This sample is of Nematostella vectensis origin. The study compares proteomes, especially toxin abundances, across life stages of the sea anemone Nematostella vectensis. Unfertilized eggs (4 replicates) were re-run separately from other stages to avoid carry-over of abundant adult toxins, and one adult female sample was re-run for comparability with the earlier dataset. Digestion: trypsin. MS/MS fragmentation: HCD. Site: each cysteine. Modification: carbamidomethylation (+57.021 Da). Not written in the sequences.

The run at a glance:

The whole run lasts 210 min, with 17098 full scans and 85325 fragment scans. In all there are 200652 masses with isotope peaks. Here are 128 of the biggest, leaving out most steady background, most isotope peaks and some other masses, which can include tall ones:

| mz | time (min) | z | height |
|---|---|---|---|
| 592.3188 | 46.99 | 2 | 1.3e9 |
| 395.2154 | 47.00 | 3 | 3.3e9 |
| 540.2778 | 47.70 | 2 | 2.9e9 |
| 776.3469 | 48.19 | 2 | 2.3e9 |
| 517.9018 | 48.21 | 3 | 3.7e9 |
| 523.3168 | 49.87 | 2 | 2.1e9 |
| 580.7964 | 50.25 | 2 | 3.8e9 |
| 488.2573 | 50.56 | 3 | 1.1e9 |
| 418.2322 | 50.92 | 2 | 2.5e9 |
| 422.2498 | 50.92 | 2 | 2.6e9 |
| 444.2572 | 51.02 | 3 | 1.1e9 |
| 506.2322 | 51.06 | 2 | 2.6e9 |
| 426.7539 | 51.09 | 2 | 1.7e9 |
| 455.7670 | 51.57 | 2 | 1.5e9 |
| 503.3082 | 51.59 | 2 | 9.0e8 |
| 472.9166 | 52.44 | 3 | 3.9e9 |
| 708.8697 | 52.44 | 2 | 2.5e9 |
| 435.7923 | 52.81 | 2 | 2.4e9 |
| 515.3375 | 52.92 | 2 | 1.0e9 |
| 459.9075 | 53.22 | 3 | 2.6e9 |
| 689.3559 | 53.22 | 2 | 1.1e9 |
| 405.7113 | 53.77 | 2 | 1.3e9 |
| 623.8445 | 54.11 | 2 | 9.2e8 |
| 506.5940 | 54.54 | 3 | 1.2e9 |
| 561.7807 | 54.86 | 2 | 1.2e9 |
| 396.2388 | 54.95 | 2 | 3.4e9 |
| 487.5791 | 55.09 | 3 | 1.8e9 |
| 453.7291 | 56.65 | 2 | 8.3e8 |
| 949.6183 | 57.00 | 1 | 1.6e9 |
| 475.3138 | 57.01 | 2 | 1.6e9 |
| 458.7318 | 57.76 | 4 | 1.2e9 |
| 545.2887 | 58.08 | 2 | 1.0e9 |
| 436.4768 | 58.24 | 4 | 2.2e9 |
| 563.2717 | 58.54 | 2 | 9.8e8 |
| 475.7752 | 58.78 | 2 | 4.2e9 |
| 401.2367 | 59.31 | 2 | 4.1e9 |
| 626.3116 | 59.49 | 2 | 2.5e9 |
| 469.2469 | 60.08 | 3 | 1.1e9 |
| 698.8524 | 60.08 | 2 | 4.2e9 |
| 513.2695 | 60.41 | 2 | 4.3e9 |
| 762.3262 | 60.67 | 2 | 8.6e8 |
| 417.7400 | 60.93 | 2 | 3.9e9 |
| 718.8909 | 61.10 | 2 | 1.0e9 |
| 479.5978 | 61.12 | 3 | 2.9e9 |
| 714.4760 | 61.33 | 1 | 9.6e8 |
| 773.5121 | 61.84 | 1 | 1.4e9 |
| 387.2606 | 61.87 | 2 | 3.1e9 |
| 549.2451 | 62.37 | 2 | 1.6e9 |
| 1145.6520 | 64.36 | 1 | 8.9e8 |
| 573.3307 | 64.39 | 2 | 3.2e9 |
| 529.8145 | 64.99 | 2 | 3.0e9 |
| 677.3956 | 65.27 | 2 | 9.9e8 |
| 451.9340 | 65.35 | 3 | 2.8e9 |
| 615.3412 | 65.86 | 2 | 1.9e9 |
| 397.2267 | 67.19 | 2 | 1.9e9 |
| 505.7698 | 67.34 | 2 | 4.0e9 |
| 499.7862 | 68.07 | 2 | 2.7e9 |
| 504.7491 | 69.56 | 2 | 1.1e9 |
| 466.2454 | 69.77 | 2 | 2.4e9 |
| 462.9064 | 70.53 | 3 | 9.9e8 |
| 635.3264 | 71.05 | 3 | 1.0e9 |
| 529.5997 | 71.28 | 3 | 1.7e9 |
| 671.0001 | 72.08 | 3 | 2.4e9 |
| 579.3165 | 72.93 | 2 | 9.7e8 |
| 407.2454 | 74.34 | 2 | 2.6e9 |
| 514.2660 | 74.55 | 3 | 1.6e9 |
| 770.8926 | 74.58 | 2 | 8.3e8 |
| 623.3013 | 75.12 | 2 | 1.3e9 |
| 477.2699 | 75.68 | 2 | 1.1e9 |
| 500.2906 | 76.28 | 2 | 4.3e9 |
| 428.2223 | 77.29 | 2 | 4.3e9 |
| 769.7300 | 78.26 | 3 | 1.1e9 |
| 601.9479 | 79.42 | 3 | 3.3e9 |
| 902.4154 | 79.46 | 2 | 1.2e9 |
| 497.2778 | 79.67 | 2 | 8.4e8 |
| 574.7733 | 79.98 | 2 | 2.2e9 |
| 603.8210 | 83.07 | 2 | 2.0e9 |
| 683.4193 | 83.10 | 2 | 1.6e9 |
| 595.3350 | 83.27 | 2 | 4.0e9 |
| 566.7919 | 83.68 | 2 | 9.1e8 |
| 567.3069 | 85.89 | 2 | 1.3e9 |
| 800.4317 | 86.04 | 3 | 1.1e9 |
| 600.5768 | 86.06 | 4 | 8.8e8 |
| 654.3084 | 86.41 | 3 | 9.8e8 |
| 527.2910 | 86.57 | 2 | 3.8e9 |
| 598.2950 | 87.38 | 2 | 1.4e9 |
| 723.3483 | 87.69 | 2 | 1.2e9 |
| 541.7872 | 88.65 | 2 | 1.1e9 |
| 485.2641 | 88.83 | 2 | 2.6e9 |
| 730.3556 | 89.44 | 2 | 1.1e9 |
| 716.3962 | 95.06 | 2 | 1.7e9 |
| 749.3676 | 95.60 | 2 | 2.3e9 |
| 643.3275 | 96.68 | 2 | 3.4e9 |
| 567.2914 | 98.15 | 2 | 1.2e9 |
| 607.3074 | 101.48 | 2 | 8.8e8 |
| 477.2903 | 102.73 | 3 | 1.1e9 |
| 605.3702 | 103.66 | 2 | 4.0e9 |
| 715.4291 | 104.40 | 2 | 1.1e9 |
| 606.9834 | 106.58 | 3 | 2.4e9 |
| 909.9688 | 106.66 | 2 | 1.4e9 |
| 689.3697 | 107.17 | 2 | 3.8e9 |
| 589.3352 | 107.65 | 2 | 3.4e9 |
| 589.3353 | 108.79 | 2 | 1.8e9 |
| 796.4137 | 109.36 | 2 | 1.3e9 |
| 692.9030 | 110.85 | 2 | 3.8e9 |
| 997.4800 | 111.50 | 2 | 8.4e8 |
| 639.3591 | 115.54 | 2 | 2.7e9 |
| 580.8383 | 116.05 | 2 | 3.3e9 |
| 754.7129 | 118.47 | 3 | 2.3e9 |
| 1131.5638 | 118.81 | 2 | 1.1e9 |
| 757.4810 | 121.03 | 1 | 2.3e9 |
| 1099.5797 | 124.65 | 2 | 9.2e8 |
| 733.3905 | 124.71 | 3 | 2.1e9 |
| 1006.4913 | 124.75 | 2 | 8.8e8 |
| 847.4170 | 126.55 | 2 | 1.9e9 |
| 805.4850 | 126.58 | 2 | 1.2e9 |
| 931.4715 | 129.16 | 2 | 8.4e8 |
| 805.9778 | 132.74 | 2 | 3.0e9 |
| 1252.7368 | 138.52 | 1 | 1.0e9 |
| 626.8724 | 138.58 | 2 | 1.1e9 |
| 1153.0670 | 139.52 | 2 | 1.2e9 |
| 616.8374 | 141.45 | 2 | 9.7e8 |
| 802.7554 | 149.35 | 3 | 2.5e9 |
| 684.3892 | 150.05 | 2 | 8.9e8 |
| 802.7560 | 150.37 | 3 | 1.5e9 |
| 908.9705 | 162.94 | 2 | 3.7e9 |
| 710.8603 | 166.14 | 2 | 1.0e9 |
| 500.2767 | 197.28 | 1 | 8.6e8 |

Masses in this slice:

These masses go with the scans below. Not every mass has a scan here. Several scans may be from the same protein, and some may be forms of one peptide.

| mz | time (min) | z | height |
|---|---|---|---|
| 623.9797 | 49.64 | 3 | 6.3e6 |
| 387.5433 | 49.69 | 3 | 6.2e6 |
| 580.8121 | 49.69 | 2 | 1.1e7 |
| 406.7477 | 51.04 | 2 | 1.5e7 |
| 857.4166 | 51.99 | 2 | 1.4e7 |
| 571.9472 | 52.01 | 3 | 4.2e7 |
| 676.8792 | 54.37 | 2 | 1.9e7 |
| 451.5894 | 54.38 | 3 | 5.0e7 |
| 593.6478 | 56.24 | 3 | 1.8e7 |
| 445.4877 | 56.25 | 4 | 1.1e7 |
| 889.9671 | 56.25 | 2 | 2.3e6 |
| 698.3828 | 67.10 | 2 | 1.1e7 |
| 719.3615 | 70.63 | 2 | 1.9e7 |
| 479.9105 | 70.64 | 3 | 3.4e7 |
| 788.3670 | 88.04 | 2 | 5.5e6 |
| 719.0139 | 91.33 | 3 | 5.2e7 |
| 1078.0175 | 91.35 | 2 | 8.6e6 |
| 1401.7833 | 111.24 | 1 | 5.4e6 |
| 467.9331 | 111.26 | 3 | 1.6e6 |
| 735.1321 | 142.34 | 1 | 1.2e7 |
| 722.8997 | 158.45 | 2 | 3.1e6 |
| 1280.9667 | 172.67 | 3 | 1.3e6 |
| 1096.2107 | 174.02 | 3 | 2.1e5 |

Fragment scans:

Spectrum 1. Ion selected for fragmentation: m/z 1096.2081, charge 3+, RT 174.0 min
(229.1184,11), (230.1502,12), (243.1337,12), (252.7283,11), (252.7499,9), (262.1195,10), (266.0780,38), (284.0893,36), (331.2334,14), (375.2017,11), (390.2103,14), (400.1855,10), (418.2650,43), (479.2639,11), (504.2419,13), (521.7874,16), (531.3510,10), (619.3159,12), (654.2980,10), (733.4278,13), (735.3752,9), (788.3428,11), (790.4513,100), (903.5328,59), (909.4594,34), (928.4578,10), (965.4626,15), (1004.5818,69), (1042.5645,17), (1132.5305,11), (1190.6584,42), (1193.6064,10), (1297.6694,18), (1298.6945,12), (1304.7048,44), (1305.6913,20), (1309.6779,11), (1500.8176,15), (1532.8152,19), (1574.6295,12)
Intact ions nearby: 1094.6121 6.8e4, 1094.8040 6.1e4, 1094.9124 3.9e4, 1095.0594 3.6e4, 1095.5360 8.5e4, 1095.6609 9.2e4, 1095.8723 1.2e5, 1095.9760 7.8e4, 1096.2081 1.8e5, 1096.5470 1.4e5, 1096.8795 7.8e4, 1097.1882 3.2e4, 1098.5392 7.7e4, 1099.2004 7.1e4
Annotated peaks: 331.2334: y3; 418.2650: y4; 531.3510: y5; 733.4278: y7; 790.4513: y8; 903.5328: y9; 1004.5818: y10; 1190.6584: y11; 1304.7048: y12; 1532.8152: y14; 1297.6694: y24 2+; 788.3428: b7-NH3; 229.1184: int(LD); 243.1337: int(EL); 400.1855: int(NGLD)
Match: VDNSFELYN[Deamidated]GESINGLDLNWTLGAMLSALK as its M+1 isotope - 40%; else VDNSFELYNGESIN[Deamidated]GLDLNWTLGAMLSALK as its M+1 isotope - 35%; else VDNSFELYNGESINGLDLNWTLGAMLSALK as its M+2 isotope - 5%; else something else - 20%
The 1 Da shift has two readings: isotope or deamidation.

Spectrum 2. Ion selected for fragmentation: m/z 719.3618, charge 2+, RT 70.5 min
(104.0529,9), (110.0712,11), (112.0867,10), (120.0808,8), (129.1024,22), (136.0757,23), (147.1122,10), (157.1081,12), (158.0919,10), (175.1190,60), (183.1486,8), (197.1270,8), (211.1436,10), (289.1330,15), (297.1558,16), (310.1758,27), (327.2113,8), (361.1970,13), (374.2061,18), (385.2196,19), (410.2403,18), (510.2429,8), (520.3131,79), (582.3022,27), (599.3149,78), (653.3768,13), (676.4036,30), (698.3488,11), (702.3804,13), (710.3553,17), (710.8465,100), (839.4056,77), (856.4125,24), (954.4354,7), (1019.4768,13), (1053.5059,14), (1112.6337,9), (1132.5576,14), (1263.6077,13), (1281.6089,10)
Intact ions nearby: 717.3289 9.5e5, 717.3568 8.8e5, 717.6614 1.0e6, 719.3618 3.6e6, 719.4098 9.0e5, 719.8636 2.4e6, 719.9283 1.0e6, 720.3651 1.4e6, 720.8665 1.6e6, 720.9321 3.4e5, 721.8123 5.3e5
Annotated peaks: 175.1190: y1; 582.3022: y4; 839.4056: y7; 954.4354: y8; 1053.5059: y9; 1281.6089: y11; 385.2196: b3; 599.3149: b5; 856.4125: b8; 1019.4768: b9; 510.2429: b9 2+; 1132.5576: b10; 1263.6077: b11; 157.1081: y1-H2O; 158.0919: y1-NH3; 289.1330: y2-NH3; 710.3553: precursor-H2O 2+; 710.8465: precursor-NH3 2+; 104.0529: M immonium; 112.0867: R-NH3 immonium; 136.0757: Y immonium
Match: RVEVDGAEYLMR - 99%

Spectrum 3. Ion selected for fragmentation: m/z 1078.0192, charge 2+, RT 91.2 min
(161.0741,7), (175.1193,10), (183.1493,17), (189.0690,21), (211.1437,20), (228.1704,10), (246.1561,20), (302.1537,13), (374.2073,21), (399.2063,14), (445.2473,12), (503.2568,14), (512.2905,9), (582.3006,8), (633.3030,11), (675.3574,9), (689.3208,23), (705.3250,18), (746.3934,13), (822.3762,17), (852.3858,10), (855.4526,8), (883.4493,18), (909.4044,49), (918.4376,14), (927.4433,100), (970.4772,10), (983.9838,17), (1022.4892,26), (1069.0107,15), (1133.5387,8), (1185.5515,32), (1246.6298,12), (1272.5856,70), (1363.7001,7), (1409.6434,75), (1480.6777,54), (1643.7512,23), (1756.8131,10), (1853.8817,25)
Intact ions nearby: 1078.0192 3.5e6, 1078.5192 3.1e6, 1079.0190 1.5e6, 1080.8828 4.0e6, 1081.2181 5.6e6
Annotated peaks: 175.1193: y1; 246.1561: y2; 503.2568: y4; 689.3208: y6; 852.3858: y7; 909.4044: y8; 1022.4892: y9; 1185.5515: y10; 1272.5856: y11; 1409.6434: y12; 705.3250: y12 2+; 1480.6777: y13; 1643.7512: y14; 822.3762: y14 2+; 1756.8131: y15; 1853.8817: y16; 927.4433: y16 2+; 983.9838: y17 2+; 189.0690: b2; 302.1537: b3; 399.2063: b4; 512.2905: b5; 675.3574: b6; 746.3934: b7; 883.4493: b8; 970.4772: b9; 1133.5387: b10; 1246.6298: b11; 918.4376: y16-H2O 2+; 161.0741: a2; 855.4526: a8; 1069.0107: precursor-H2O 2+; 183.1493: int(LP-CO); 211.1437: int(LP); 374.2073: int(PLY); 445.2473: int(PLYA); 582.3006: int(PLYAH)
Match: GMLPLYAHSYLGYGEQEAR - 99%

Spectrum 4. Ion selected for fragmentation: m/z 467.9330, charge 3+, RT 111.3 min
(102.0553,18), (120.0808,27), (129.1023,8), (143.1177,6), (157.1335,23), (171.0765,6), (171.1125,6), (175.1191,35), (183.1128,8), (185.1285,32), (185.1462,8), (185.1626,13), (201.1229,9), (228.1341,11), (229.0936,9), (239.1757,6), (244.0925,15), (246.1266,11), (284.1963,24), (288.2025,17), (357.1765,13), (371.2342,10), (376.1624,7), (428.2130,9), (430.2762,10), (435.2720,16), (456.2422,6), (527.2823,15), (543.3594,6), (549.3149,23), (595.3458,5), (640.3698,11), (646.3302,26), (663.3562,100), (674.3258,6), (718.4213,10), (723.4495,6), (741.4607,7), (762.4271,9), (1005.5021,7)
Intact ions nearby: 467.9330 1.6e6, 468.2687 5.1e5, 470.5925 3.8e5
Annotated peaks: 175.1191: y1; 288.2025: y2; 435.2720: y3; 549.3149: y4; 663.3562: y5; 762.4271: y6; 1005.5021: y8; 185.1285: b2; 284.1963: b3; 640.3698: b6; 646.3302: y5-NH3; 157.1335: a2; 143.1177: int(AV-CO); 171.1125: int(AV); 228.1341: int(IN); 229.0936: int(NN); 244.0925: int(NE); 357.1765: int(INE); 376.1624: int(NNF); 456.2422: int(VINE); 102.0553: E immonium; 120.0808: F immonium
Match: IAVINEVNNFLR - 99%

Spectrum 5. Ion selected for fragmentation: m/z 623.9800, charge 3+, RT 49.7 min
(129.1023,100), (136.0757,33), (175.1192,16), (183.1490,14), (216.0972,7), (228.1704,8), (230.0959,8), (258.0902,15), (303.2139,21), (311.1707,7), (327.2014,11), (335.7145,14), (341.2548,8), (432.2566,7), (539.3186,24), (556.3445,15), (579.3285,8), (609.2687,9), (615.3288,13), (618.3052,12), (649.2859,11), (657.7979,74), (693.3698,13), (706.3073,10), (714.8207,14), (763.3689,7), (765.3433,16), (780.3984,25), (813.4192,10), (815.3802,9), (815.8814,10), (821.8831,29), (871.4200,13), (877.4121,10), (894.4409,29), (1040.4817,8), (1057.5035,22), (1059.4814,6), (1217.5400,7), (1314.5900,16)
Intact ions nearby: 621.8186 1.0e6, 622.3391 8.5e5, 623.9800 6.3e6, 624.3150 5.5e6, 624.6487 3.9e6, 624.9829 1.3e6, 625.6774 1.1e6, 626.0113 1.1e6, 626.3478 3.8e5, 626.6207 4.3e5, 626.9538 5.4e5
Annotated peaks: 175.1192: y1; 303.2139: y2; 432.2566: y3; 579.3285: y4; 693.3698: y5; 780.3984: y6; 894.4409: y7; 1057.5035: y8; 1217.5400: y9; 609.2687: y9 2+; 1314.5900: y10; 657.7979: y10 2+; 714.8207: y11 2+; 765.3433: y12 2+; 821.8831: y13 2+; 871.4200: y14 2+; 228.1704: b2; 341.2548: b3; 556.3445: b5; 327.2014: b6 2+; 813.4192: b7; 763.3689: y6-NH3; 877.4121: y7-NH3; 1040.4817: y8-NH3; 649.2859: y10-NH3 2+; 706.3073: y11-NH3 2+; 539.3186: b5-NH3; 618.3052: precursor-NH3 3+; 216.0972: int(TN); 230.0959: int(PC-CO); 258.0902: int(PC); 136.0757: Y immonium
Match: KVITNPCYNSNFEKR - 99%

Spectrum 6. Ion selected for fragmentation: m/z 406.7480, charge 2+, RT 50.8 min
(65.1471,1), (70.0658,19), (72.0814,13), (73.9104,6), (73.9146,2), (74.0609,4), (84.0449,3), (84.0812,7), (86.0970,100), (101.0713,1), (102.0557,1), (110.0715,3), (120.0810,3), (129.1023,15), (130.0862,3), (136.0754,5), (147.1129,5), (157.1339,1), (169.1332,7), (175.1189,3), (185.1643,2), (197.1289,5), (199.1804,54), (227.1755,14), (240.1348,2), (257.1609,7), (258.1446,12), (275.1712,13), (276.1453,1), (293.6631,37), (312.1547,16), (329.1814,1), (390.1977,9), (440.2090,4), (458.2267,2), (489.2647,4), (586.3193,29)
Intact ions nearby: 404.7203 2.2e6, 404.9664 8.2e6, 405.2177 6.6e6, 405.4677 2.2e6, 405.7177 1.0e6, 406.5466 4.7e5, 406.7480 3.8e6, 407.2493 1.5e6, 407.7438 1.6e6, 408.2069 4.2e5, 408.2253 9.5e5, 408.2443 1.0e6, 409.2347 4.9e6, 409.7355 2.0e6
Annotated peaks: 147.1129: y1; 275.1712: y2; 390.1977: y3; 489.2647: y4; 586.3193: y5; 293.6631: y5 2+; 227.1755: b2; 129.1023: y1-H2O; 130.0862: y1-NH3; 257.1609: y2-H2O; 258.1446: y2-NH3; 199.1804: a2; 169.1332: int(PV-CO); 197.1289: int(PV); 312.1547: int(PVD); 70.0658: P immonium; 72.0814: V immonium; 84.0449: Q-NH3 immonium; 84.0812: K-NH3 immonium; 86.0970: L/I immonium; 101.0713: Q immonium
Match: LLPVDQK - 99%

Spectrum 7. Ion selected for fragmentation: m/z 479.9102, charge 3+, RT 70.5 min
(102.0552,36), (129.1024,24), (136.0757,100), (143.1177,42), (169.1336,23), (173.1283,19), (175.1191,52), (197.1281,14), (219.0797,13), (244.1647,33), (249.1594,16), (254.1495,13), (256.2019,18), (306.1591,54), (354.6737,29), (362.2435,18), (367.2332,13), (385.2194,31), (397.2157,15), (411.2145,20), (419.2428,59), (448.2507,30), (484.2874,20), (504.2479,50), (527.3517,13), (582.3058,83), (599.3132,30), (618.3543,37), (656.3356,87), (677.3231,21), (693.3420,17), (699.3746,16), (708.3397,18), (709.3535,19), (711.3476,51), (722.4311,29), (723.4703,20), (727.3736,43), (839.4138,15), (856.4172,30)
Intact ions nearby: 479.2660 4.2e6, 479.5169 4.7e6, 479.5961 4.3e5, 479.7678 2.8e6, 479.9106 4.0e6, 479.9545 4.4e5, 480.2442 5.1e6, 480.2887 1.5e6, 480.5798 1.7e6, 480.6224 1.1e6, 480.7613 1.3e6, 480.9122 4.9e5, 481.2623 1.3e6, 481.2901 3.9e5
Same neutral mass as scan 2, in a different charge state and at about the same time. Shared peaks include that scan's b3, b5, b8, y1, y4 and y7.
Annotated peaks: 175.1191: y1; 306.1591: y2; 419.2428: y3; 582.3058: y4; 711.3476: y5; 839.4138: y7; 385.2194: b3; 484.2874: b4; 599.3132: b5; 656.3356: b6; 727.3736: b7; 856.4172: b8; 693.3420: y5-H2O; 699.3746: a7; 102.0552: E immonium; 136.0757: Y immonium
Match: RVEVDGAEYLMR - 99%

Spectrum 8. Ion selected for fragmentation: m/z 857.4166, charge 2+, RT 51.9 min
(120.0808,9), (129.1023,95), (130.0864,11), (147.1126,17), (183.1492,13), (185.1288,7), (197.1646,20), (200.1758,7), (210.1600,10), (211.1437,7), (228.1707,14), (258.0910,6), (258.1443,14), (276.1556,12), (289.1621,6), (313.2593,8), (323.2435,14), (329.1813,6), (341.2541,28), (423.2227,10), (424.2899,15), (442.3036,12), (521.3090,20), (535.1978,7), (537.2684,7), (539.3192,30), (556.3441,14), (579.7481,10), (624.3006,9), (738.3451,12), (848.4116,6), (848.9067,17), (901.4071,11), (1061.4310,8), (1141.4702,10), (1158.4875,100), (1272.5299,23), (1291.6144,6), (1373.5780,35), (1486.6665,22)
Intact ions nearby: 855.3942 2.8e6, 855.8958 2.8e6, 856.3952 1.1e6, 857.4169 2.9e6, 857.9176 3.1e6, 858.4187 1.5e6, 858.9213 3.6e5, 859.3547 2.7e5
Compared with scan 5, this peptide measures about 156.10 Da lighter. The peaks in common include that scan's b2, b3 and b5. Shifted by that mass: that scan's y2 to 147.1126 (y1 here), y3 to 276.1556 (y2 here), y4 to 423.2227 (y3 here), y5 to 537.2684 (y4 here), y6 to 624.3006 (y5 here).
Annotated peaks: 147.1126: y1; 276.1556: y2; 423.2227: y3; 537.2684: y4; 624.3006: y5; 738.3451: y6; 901.4071: y7; 1061.4310: y8; 1158.4875: y9; 579.7481: y9 2+; 1272.5299: y10; 1373.5780: y11; 1486.6665: y12; 228.1707: b2; 341.2541: b3; 442.3036: b4; 556.3441: b5; 1291.6144: b11; 129.1023: y1-H2O; 130.0864: y1-NH3; 258.1443: y2-H2O; 1141.4702: y9-NH3; 210.1600: b2-H2O; 211.1437: b2-NH3; 323.2435: b3-H2O; 424.2899: b4-H2O; 539.3192: b5-NH3; 200.1758: a2; 313.2593: a3; 848.4116: precursor-H2O 2+; 848.9067: precursor-NH3 2+; 258.0910: int(PC); 329.1813: int(ITN); 535.1978: int(NPCY); 120.0808: F immonium
Match: KVITNPCYNSNFEK - 99%

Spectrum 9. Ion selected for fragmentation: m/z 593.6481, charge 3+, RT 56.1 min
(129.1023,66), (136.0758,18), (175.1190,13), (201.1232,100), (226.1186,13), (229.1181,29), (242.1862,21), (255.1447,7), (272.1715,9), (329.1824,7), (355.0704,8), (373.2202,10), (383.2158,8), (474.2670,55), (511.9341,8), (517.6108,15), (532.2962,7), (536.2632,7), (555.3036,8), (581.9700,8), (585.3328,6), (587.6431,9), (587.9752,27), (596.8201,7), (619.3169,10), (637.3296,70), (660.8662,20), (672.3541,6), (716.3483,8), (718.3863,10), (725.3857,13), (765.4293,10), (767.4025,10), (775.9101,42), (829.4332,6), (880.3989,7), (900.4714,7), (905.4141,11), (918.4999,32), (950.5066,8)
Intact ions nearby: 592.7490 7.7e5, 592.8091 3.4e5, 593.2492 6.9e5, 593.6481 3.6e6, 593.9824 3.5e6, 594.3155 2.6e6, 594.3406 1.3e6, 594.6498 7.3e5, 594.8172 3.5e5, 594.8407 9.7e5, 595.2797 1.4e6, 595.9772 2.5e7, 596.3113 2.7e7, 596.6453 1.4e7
Annotated peaks: 175.1190: y1; 272.1715: y2; 373.2202: y3; 474.2670: y4; 637.3296: y5; 765.4293: y6; 383.2158: y6 2+; 950.5066: y8; 532.2962: y9 2+; 596.8201: y10 2+; 660.8662: y11 2+; 725.3857: y12 2+; 775.9101: y13 2+; 517.6108: y13 3+; 555.3036: y14 3+; 229.1181: b2; 716.3483: b6; 829.4332: b7; 900.4714: b8; 255.1447: y2-NH3; 619.3169: y5-H2O; 767.4025: y13-NH3 2+; 201.1232: a2; 587.6431: precursor-H2O 3+; 587.9752: precursor-NH3 3+; 136.0758: Y immonium
Match: DLTEKELANKYTTPR - 99%

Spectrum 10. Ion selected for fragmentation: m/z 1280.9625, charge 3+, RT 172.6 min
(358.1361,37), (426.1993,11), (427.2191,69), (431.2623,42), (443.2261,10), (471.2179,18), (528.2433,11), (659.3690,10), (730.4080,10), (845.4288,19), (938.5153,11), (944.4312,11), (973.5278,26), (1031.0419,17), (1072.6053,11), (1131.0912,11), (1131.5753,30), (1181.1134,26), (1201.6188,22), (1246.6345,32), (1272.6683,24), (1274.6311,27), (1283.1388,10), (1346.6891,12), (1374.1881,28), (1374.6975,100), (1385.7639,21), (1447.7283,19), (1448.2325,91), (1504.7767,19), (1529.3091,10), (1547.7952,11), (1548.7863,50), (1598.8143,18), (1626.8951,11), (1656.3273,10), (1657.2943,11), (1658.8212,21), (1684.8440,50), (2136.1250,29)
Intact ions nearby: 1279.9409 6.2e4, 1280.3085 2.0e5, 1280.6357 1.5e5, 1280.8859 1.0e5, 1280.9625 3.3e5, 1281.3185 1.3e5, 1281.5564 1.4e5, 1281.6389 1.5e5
Annotated peaks: 431.2623: y4; 659.3690: y6; 730.4080: y7; 845.4288: y8; 973.5278: y9; 1072.6053: y10; 1201.6188: y11; 1272.6683: y12; 1385.7639: y13; 938.5153: y17 2+; 1131.5753: y21 2+; 1181.1134: y22 2+; 1246.6345: y23 2+; 1374.6975: y26 2+; 1448.2325: y27 2+; 1504.7767: y28 2+; 1598.8143: y30 2+; 1656.3273: y31 2+; 1684.8440: y32 2+; 358.1361: b4; 471.2179: b5; 528.2433: b6; 944.4312: b10; 443.2261: a5; 1274.6311: precursor-NH3 3+
Match: GGQDLGDTSLFGQAMVEAGETFLQ[Deamidated]LAEVKDALDANVK as its M+2 isotope - 80%; else GGQDLGDTSLFGQ[Deamidated]AMVEAGETFLQLAEVKDALDANVK as its M+2 isotope - 10%

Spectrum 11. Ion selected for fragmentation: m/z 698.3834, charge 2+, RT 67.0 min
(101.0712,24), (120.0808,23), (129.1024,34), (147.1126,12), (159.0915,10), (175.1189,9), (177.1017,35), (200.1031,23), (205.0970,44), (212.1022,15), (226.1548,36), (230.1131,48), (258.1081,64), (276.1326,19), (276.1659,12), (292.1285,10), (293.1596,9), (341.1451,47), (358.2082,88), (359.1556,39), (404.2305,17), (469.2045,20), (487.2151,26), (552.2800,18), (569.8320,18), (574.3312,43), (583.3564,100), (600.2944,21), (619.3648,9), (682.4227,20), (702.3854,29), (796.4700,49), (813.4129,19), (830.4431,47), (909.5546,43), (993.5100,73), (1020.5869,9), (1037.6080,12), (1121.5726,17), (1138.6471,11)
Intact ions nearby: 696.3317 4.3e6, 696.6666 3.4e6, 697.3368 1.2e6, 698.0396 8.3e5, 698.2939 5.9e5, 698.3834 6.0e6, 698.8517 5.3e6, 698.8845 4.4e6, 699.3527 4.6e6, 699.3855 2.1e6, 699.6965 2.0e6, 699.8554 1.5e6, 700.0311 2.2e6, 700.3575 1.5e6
Annotated peaks: 147.1126: y1; 358.2082: y3; 583.3564: y5; 682.4227: y6; 796.4700: y7; 909.5546: y8; 1037.6080: y9; 1138.6471: y10; 569.8320: y10 2+; 619.3648: y11 2+; 258.1081: b2; 359.1556: b3; 487.2151: b4; 600.2944: b5; 813.4129: b7; 129.1024: y1-H2O; 1020.5869: y9-NH3; 341.1451: b3-H2O; 469.2045: b4-H2O; 230.1131: a2; 212.1022: int(PN); 226.1548: int(PK); 101.0712: Q immonium
Match: [Carbamyl]-DVTQLNVPKPNK - 85%; else something else - 15%

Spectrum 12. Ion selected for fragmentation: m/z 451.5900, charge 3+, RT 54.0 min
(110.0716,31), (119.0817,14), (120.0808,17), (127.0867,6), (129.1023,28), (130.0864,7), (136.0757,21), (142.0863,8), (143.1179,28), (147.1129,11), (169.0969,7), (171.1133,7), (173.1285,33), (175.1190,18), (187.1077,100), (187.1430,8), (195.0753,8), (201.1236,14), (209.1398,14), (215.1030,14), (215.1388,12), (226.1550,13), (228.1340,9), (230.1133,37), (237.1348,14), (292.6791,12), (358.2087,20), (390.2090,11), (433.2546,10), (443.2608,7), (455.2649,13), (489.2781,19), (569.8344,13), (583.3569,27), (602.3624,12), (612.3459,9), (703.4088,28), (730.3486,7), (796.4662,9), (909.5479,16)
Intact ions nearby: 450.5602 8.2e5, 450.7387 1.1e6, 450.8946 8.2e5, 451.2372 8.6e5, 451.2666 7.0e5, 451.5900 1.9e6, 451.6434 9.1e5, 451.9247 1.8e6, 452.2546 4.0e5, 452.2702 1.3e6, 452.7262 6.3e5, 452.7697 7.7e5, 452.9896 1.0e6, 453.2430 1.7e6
Compared with scan 11, this peptide measures about 43.00 Da lighter. The peaks in common include scan 11's y1, y3, y5, y7, y8 and y10 2+. Shifted by that mass: scan 11's b2 to 215.1030.
Annotated peaks: 147.1129: y1; 358.2087: y3; 583.3569: y5; 796.4662: y7; 909.5479: y8; 569.8344: y10 2+; 215.1030: b2; 129.1023: y1-H2O; 130.0864: y1-NH3; 489.2781: b9-H2O 2+; 187.1077: a2; 455.2649: int(QLNV)
Match: DVTQLNVPKPNK - 98%

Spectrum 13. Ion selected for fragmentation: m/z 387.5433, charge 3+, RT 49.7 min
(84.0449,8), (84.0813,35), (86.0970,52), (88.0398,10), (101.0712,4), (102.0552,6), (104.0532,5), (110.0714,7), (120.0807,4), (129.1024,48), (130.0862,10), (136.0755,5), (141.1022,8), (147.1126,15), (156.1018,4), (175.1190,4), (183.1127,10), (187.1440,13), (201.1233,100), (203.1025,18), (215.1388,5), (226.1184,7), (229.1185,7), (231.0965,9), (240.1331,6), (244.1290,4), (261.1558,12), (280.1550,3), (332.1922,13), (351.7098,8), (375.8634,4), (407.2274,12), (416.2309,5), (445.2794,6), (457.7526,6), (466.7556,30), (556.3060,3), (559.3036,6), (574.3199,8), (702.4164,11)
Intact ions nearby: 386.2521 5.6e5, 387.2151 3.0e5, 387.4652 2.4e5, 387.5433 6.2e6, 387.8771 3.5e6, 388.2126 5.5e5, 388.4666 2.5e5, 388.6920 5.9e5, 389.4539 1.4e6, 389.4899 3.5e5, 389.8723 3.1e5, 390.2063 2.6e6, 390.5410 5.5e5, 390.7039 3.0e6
Relative to scan 9, this peptide measures about 618.31 Da lighter. Shared peaks include scan 9's b2. Shifted by that mass, divided by the ion's charge: scan 9's y6 to 147.1126 (y1 here), y8 to 332.1922 (y3 here), y11 2+ to 351.7098 (y6 2+ here), y12 2+ to 416.2309 (y7 2+ here), y13 2+ to 466.7556 (y8 2+ here).
Annotated peaks: 147.1126: y1; 261.1558: y2; 332.1922: y3; 445.2794: y4; 574.3199: y5; 702.4164: y6; 351.7098: y6 2+; 416.2309: y7 2+; 466.7556: y8 2+; 229.1185: b2; 129.1024: y1-H2O; 130.0862: y1-NH3; 244.1290: y2-NH3; 556.3060: y5-H2O; 407.2274: y7-H2O 2+; 457.7526: y8-H2O 2+; 88.0398: a1; 201.1233: a2; 187.1440: int(LT-CO); 203.1025: int(TE-CO); 215.1388: int(LT); 231.0965: int(TE); 84.0449: E-H2O immonium; 84.0813: K-NH3 immonium; 86.0970: L/I immonium; 102.0552: E immonium
Match: DLTEKELANK - 99%

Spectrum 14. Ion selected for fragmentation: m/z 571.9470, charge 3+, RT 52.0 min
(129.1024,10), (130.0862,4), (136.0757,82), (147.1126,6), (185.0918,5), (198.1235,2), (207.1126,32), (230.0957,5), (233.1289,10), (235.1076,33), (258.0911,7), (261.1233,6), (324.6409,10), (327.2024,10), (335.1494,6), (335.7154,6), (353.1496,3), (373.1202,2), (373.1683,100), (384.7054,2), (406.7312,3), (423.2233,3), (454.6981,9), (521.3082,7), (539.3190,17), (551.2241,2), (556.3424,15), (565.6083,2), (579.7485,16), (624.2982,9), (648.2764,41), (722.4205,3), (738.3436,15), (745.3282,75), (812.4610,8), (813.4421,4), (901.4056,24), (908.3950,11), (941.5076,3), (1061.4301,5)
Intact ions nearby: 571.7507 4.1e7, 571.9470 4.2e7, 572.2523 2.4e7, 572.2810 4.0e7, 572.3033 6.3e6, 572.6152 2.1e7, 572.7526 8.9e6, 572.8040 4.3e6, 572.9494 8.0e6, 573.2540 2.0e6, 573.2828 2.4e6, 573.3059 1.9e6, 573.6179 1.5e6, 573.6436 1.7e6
The same neutral mass as scan 8, in a different charge state and at about the same time. Shared peaks include that scan's b5, y1, y3, y5, y6, y7, y8 and y9 2+.
Annotated peaks: 147.1126: y1; 423.2233: y3; 624.2982: y5; 738.3436: y6; 901.4056: y7; 1061.4301: y8; 579.7485: y9 2+; 556.3424: b5; 327.2024: b6 2+; 129.1024: y1-H2O; 130.0862: y1-NH3; 539.3190: b5-NH3; 136.0757: Y immonium
Match: KVITNPCYNSNFEK - 99%
Likely interfering peptide: AYYPPSECR, 2+, precursor 571.75. Ions: 235.1076: b2; 335.1494: y2; 551.2241: y4; 648.2764: y5; 745.3282: y6; 908.3950: y7

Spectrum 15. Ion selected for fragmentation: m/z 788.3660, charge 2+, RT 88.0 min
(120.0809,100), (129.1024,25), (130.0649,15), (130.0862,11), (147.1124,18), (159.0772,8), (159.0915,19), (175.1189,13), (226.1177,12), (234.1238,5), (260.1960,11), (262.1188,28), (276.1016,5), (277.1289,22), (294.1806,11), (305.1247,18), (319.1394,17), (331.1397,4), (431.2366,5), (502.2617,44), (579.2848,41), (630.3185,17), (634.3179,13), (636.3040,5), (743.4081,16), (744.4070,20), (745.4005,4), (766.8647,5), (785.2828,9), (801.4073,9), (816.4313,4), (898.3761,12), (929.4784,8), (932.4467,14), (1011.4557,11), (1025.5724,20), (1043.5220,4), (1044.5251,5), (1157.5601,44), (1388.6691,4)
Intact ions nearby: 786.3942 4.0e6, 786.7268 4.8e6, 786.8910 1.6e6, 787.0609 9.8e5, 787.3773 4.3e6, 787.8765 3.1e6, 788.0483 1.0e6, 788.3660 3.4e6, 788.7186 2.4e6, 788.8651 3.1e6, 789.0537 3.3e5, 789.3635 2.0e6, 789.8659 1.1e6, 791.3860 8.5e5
Annotated peaks: 147.1124: y1; 260.1960: y2; 801.4073: y6; 932.4467: y7; 1157.5601: y9; 579.2848: y9 2+; 636.3040: y10 2+; 305.1247: b3; 129.1024: y1-H2O; 130.0862: y1-NH3; 277.1289: a3; 226.1177: int(PQ); 234.1238: int(FN-CO); 262.1188: int(FN); 319.1394: int(GFN); 785.2828: int(PQMCHM); 120.0809: F immonium
Match: [Carbamyl]-GGFNPQMCHMIIK - 75%; else something else - 25%

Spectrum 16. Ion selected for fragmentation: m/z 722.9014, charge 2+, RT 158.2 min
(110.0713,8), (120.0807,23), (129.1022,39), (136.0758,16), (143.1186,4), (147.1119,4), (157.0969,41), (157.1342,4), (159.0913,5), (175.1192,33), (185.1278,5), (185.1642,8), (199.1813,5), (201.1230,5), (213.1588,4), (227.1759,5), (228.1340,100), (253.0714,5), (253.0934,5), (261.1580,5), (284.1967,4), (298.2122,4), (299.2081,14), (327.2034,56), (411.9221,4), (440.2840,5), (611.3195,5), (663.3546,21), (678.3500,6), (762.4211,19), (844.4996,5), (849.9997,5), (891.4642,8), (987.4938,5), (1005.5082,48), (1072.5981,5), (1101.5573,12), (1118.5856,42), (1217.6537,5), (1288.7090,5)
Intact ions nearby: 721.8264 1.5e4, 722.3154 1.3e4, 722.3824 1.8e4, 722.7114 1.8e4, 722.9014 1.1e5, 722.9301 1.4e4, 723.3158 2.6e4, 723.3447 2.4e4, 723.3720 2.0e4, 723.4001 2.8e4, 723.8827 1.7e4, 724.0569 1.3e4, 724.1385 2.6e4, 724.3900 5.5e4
Against scan 4, the neutral mass is about 43.01 Da heavier. Shared peaks include that scan's y1, y5, y6 and y8. Shifted by that mass: scan 4's b2 to 228.1340, b3 to 327.2034.
Annotated peaks: 175.1192: y1; 663.3546: y5; 762.4211: y6; 891.4642: y7; 1005.5082: y8; 1118.5856: y9; 1217.6537: y10; 1288.7090: y11; 157.0969: b1; 228.1340: b2; 327.2034: b3; 440.2840: b4; 987.4938: y8-H2O; 1101.5573: y9-NH3; 129.1022: a1; 299.2081: a3; 185.1642: int(VI-CO); 213.1588: int(VI); 261.1580: int(FL); 284.1967: int(AVI); 120.0807: F immonium
Match: [Carbamyl]-IAVINEVNNFLR - 90%

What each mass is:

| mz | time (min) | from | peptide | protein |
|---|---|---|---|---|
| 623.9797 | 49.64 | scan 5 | KVITNPCYNSNFEKR | Uncharacterized protein (A7RX67) |
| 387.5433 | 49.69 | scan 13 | DLTEKELANK | Uncharacterized protein (A7RX67) |
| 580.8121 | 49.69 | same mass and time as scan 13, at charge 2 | DLTEKELANK | Uncharacterized protein (A7RX67) |
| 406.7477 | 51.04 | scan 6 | LLPVDQK | Uncharacterized protein (A7RX67) |
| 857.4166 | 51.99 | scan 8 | KVITNPCYNSNFEK | Uncharacterized protein (A7RX67) |
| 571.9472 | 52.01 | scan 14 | KVITNPCYNSNFEK | Uncharacterized protein (A7RX67) |
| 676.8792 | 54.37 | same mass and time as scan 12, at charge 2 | DVTQLNVPKPNK | Uncharacterized protein (A7RX67) |
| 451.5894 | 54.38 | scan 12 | DVTQLNVPKPNK | Uncharacterized protein (A7RX67) |
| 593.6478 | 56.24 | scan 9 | DLTEKELANKYTTPR | Uncharacterized protein (A7RX67) |
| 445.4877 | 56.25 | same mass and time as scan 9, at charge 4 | DLTEKELANKYTTPR | Uncharacterized protein (A7RX67) |
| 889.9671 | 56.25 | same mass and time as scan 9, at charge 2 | DLTEKELANKYTTPR | Uncharacterized protein (A7RX67) |
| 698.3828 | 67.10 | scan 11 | [Carbamyl]-DVTQLNVPKPNK | Uncharacterized protein (A7RX67) |
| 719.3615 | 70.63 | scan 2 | RVEVDGAEYLMR | Uncharacterized protein (A7RX67) |
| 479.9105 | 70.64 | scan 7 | RVEVDGAEYLMR | Uncharacterized protein (A7RX67) |
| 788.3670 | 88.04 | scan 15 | [Carbamyl]-GGFNPQMCHMIIK (uncertain) | Uncharacterized protein (A7RX67), if the peptide is right |
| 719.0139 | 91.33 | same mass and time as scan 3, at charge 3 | GMLPLYAHSYLGYGEQEAR | Uncharacterized protein (A7RX67) |
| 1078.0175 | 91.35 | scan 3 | GMLPLYAHSYLGYGEQEAR | Uncharacterized protein (A7RX67) |
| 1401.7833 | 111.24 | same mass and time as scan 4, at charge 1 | IAVINEVNNFLR | Uncharacterized protein (A7RX67) |
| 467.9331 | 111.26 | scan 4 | IAVINEVNNFLR | Uncharacterized protein (A7RX67) |
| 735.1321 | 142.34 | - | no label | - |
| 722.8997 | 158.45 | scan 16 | [Carbamyl]-IAVINEVNNFLR | Uncharacterized protein (A7RX67) |
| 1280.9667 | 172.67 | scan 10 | GGQDLGDTSLFGQAMVEAGETFLQ[Deamidated]LAEVKDALDANVK as its M+2 isotope (uncertain) | Endophilin-A (A7SYP4) |
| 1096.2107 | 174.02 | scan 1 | VDNSFELYN[Deamidated]GESINGLDLNWTLGAMLSALK as its M+1 isotope (uncertain) | Uncharacterized protein (A7RX67) |

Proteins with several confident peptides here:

- Scans 1, 2, 3, 4, 5, 6, 7, 8, 9, 11, 12, 13, 14 and 16: 10 peptides of Uncharacterized protein (NEMVEDRAFT_v1g236715, A7RX67). These scans cover residues 58-69, 119-137, 213-231, 247-272, 349-363 and 380-409 of its 411 residues. Scan 15 may belong here too.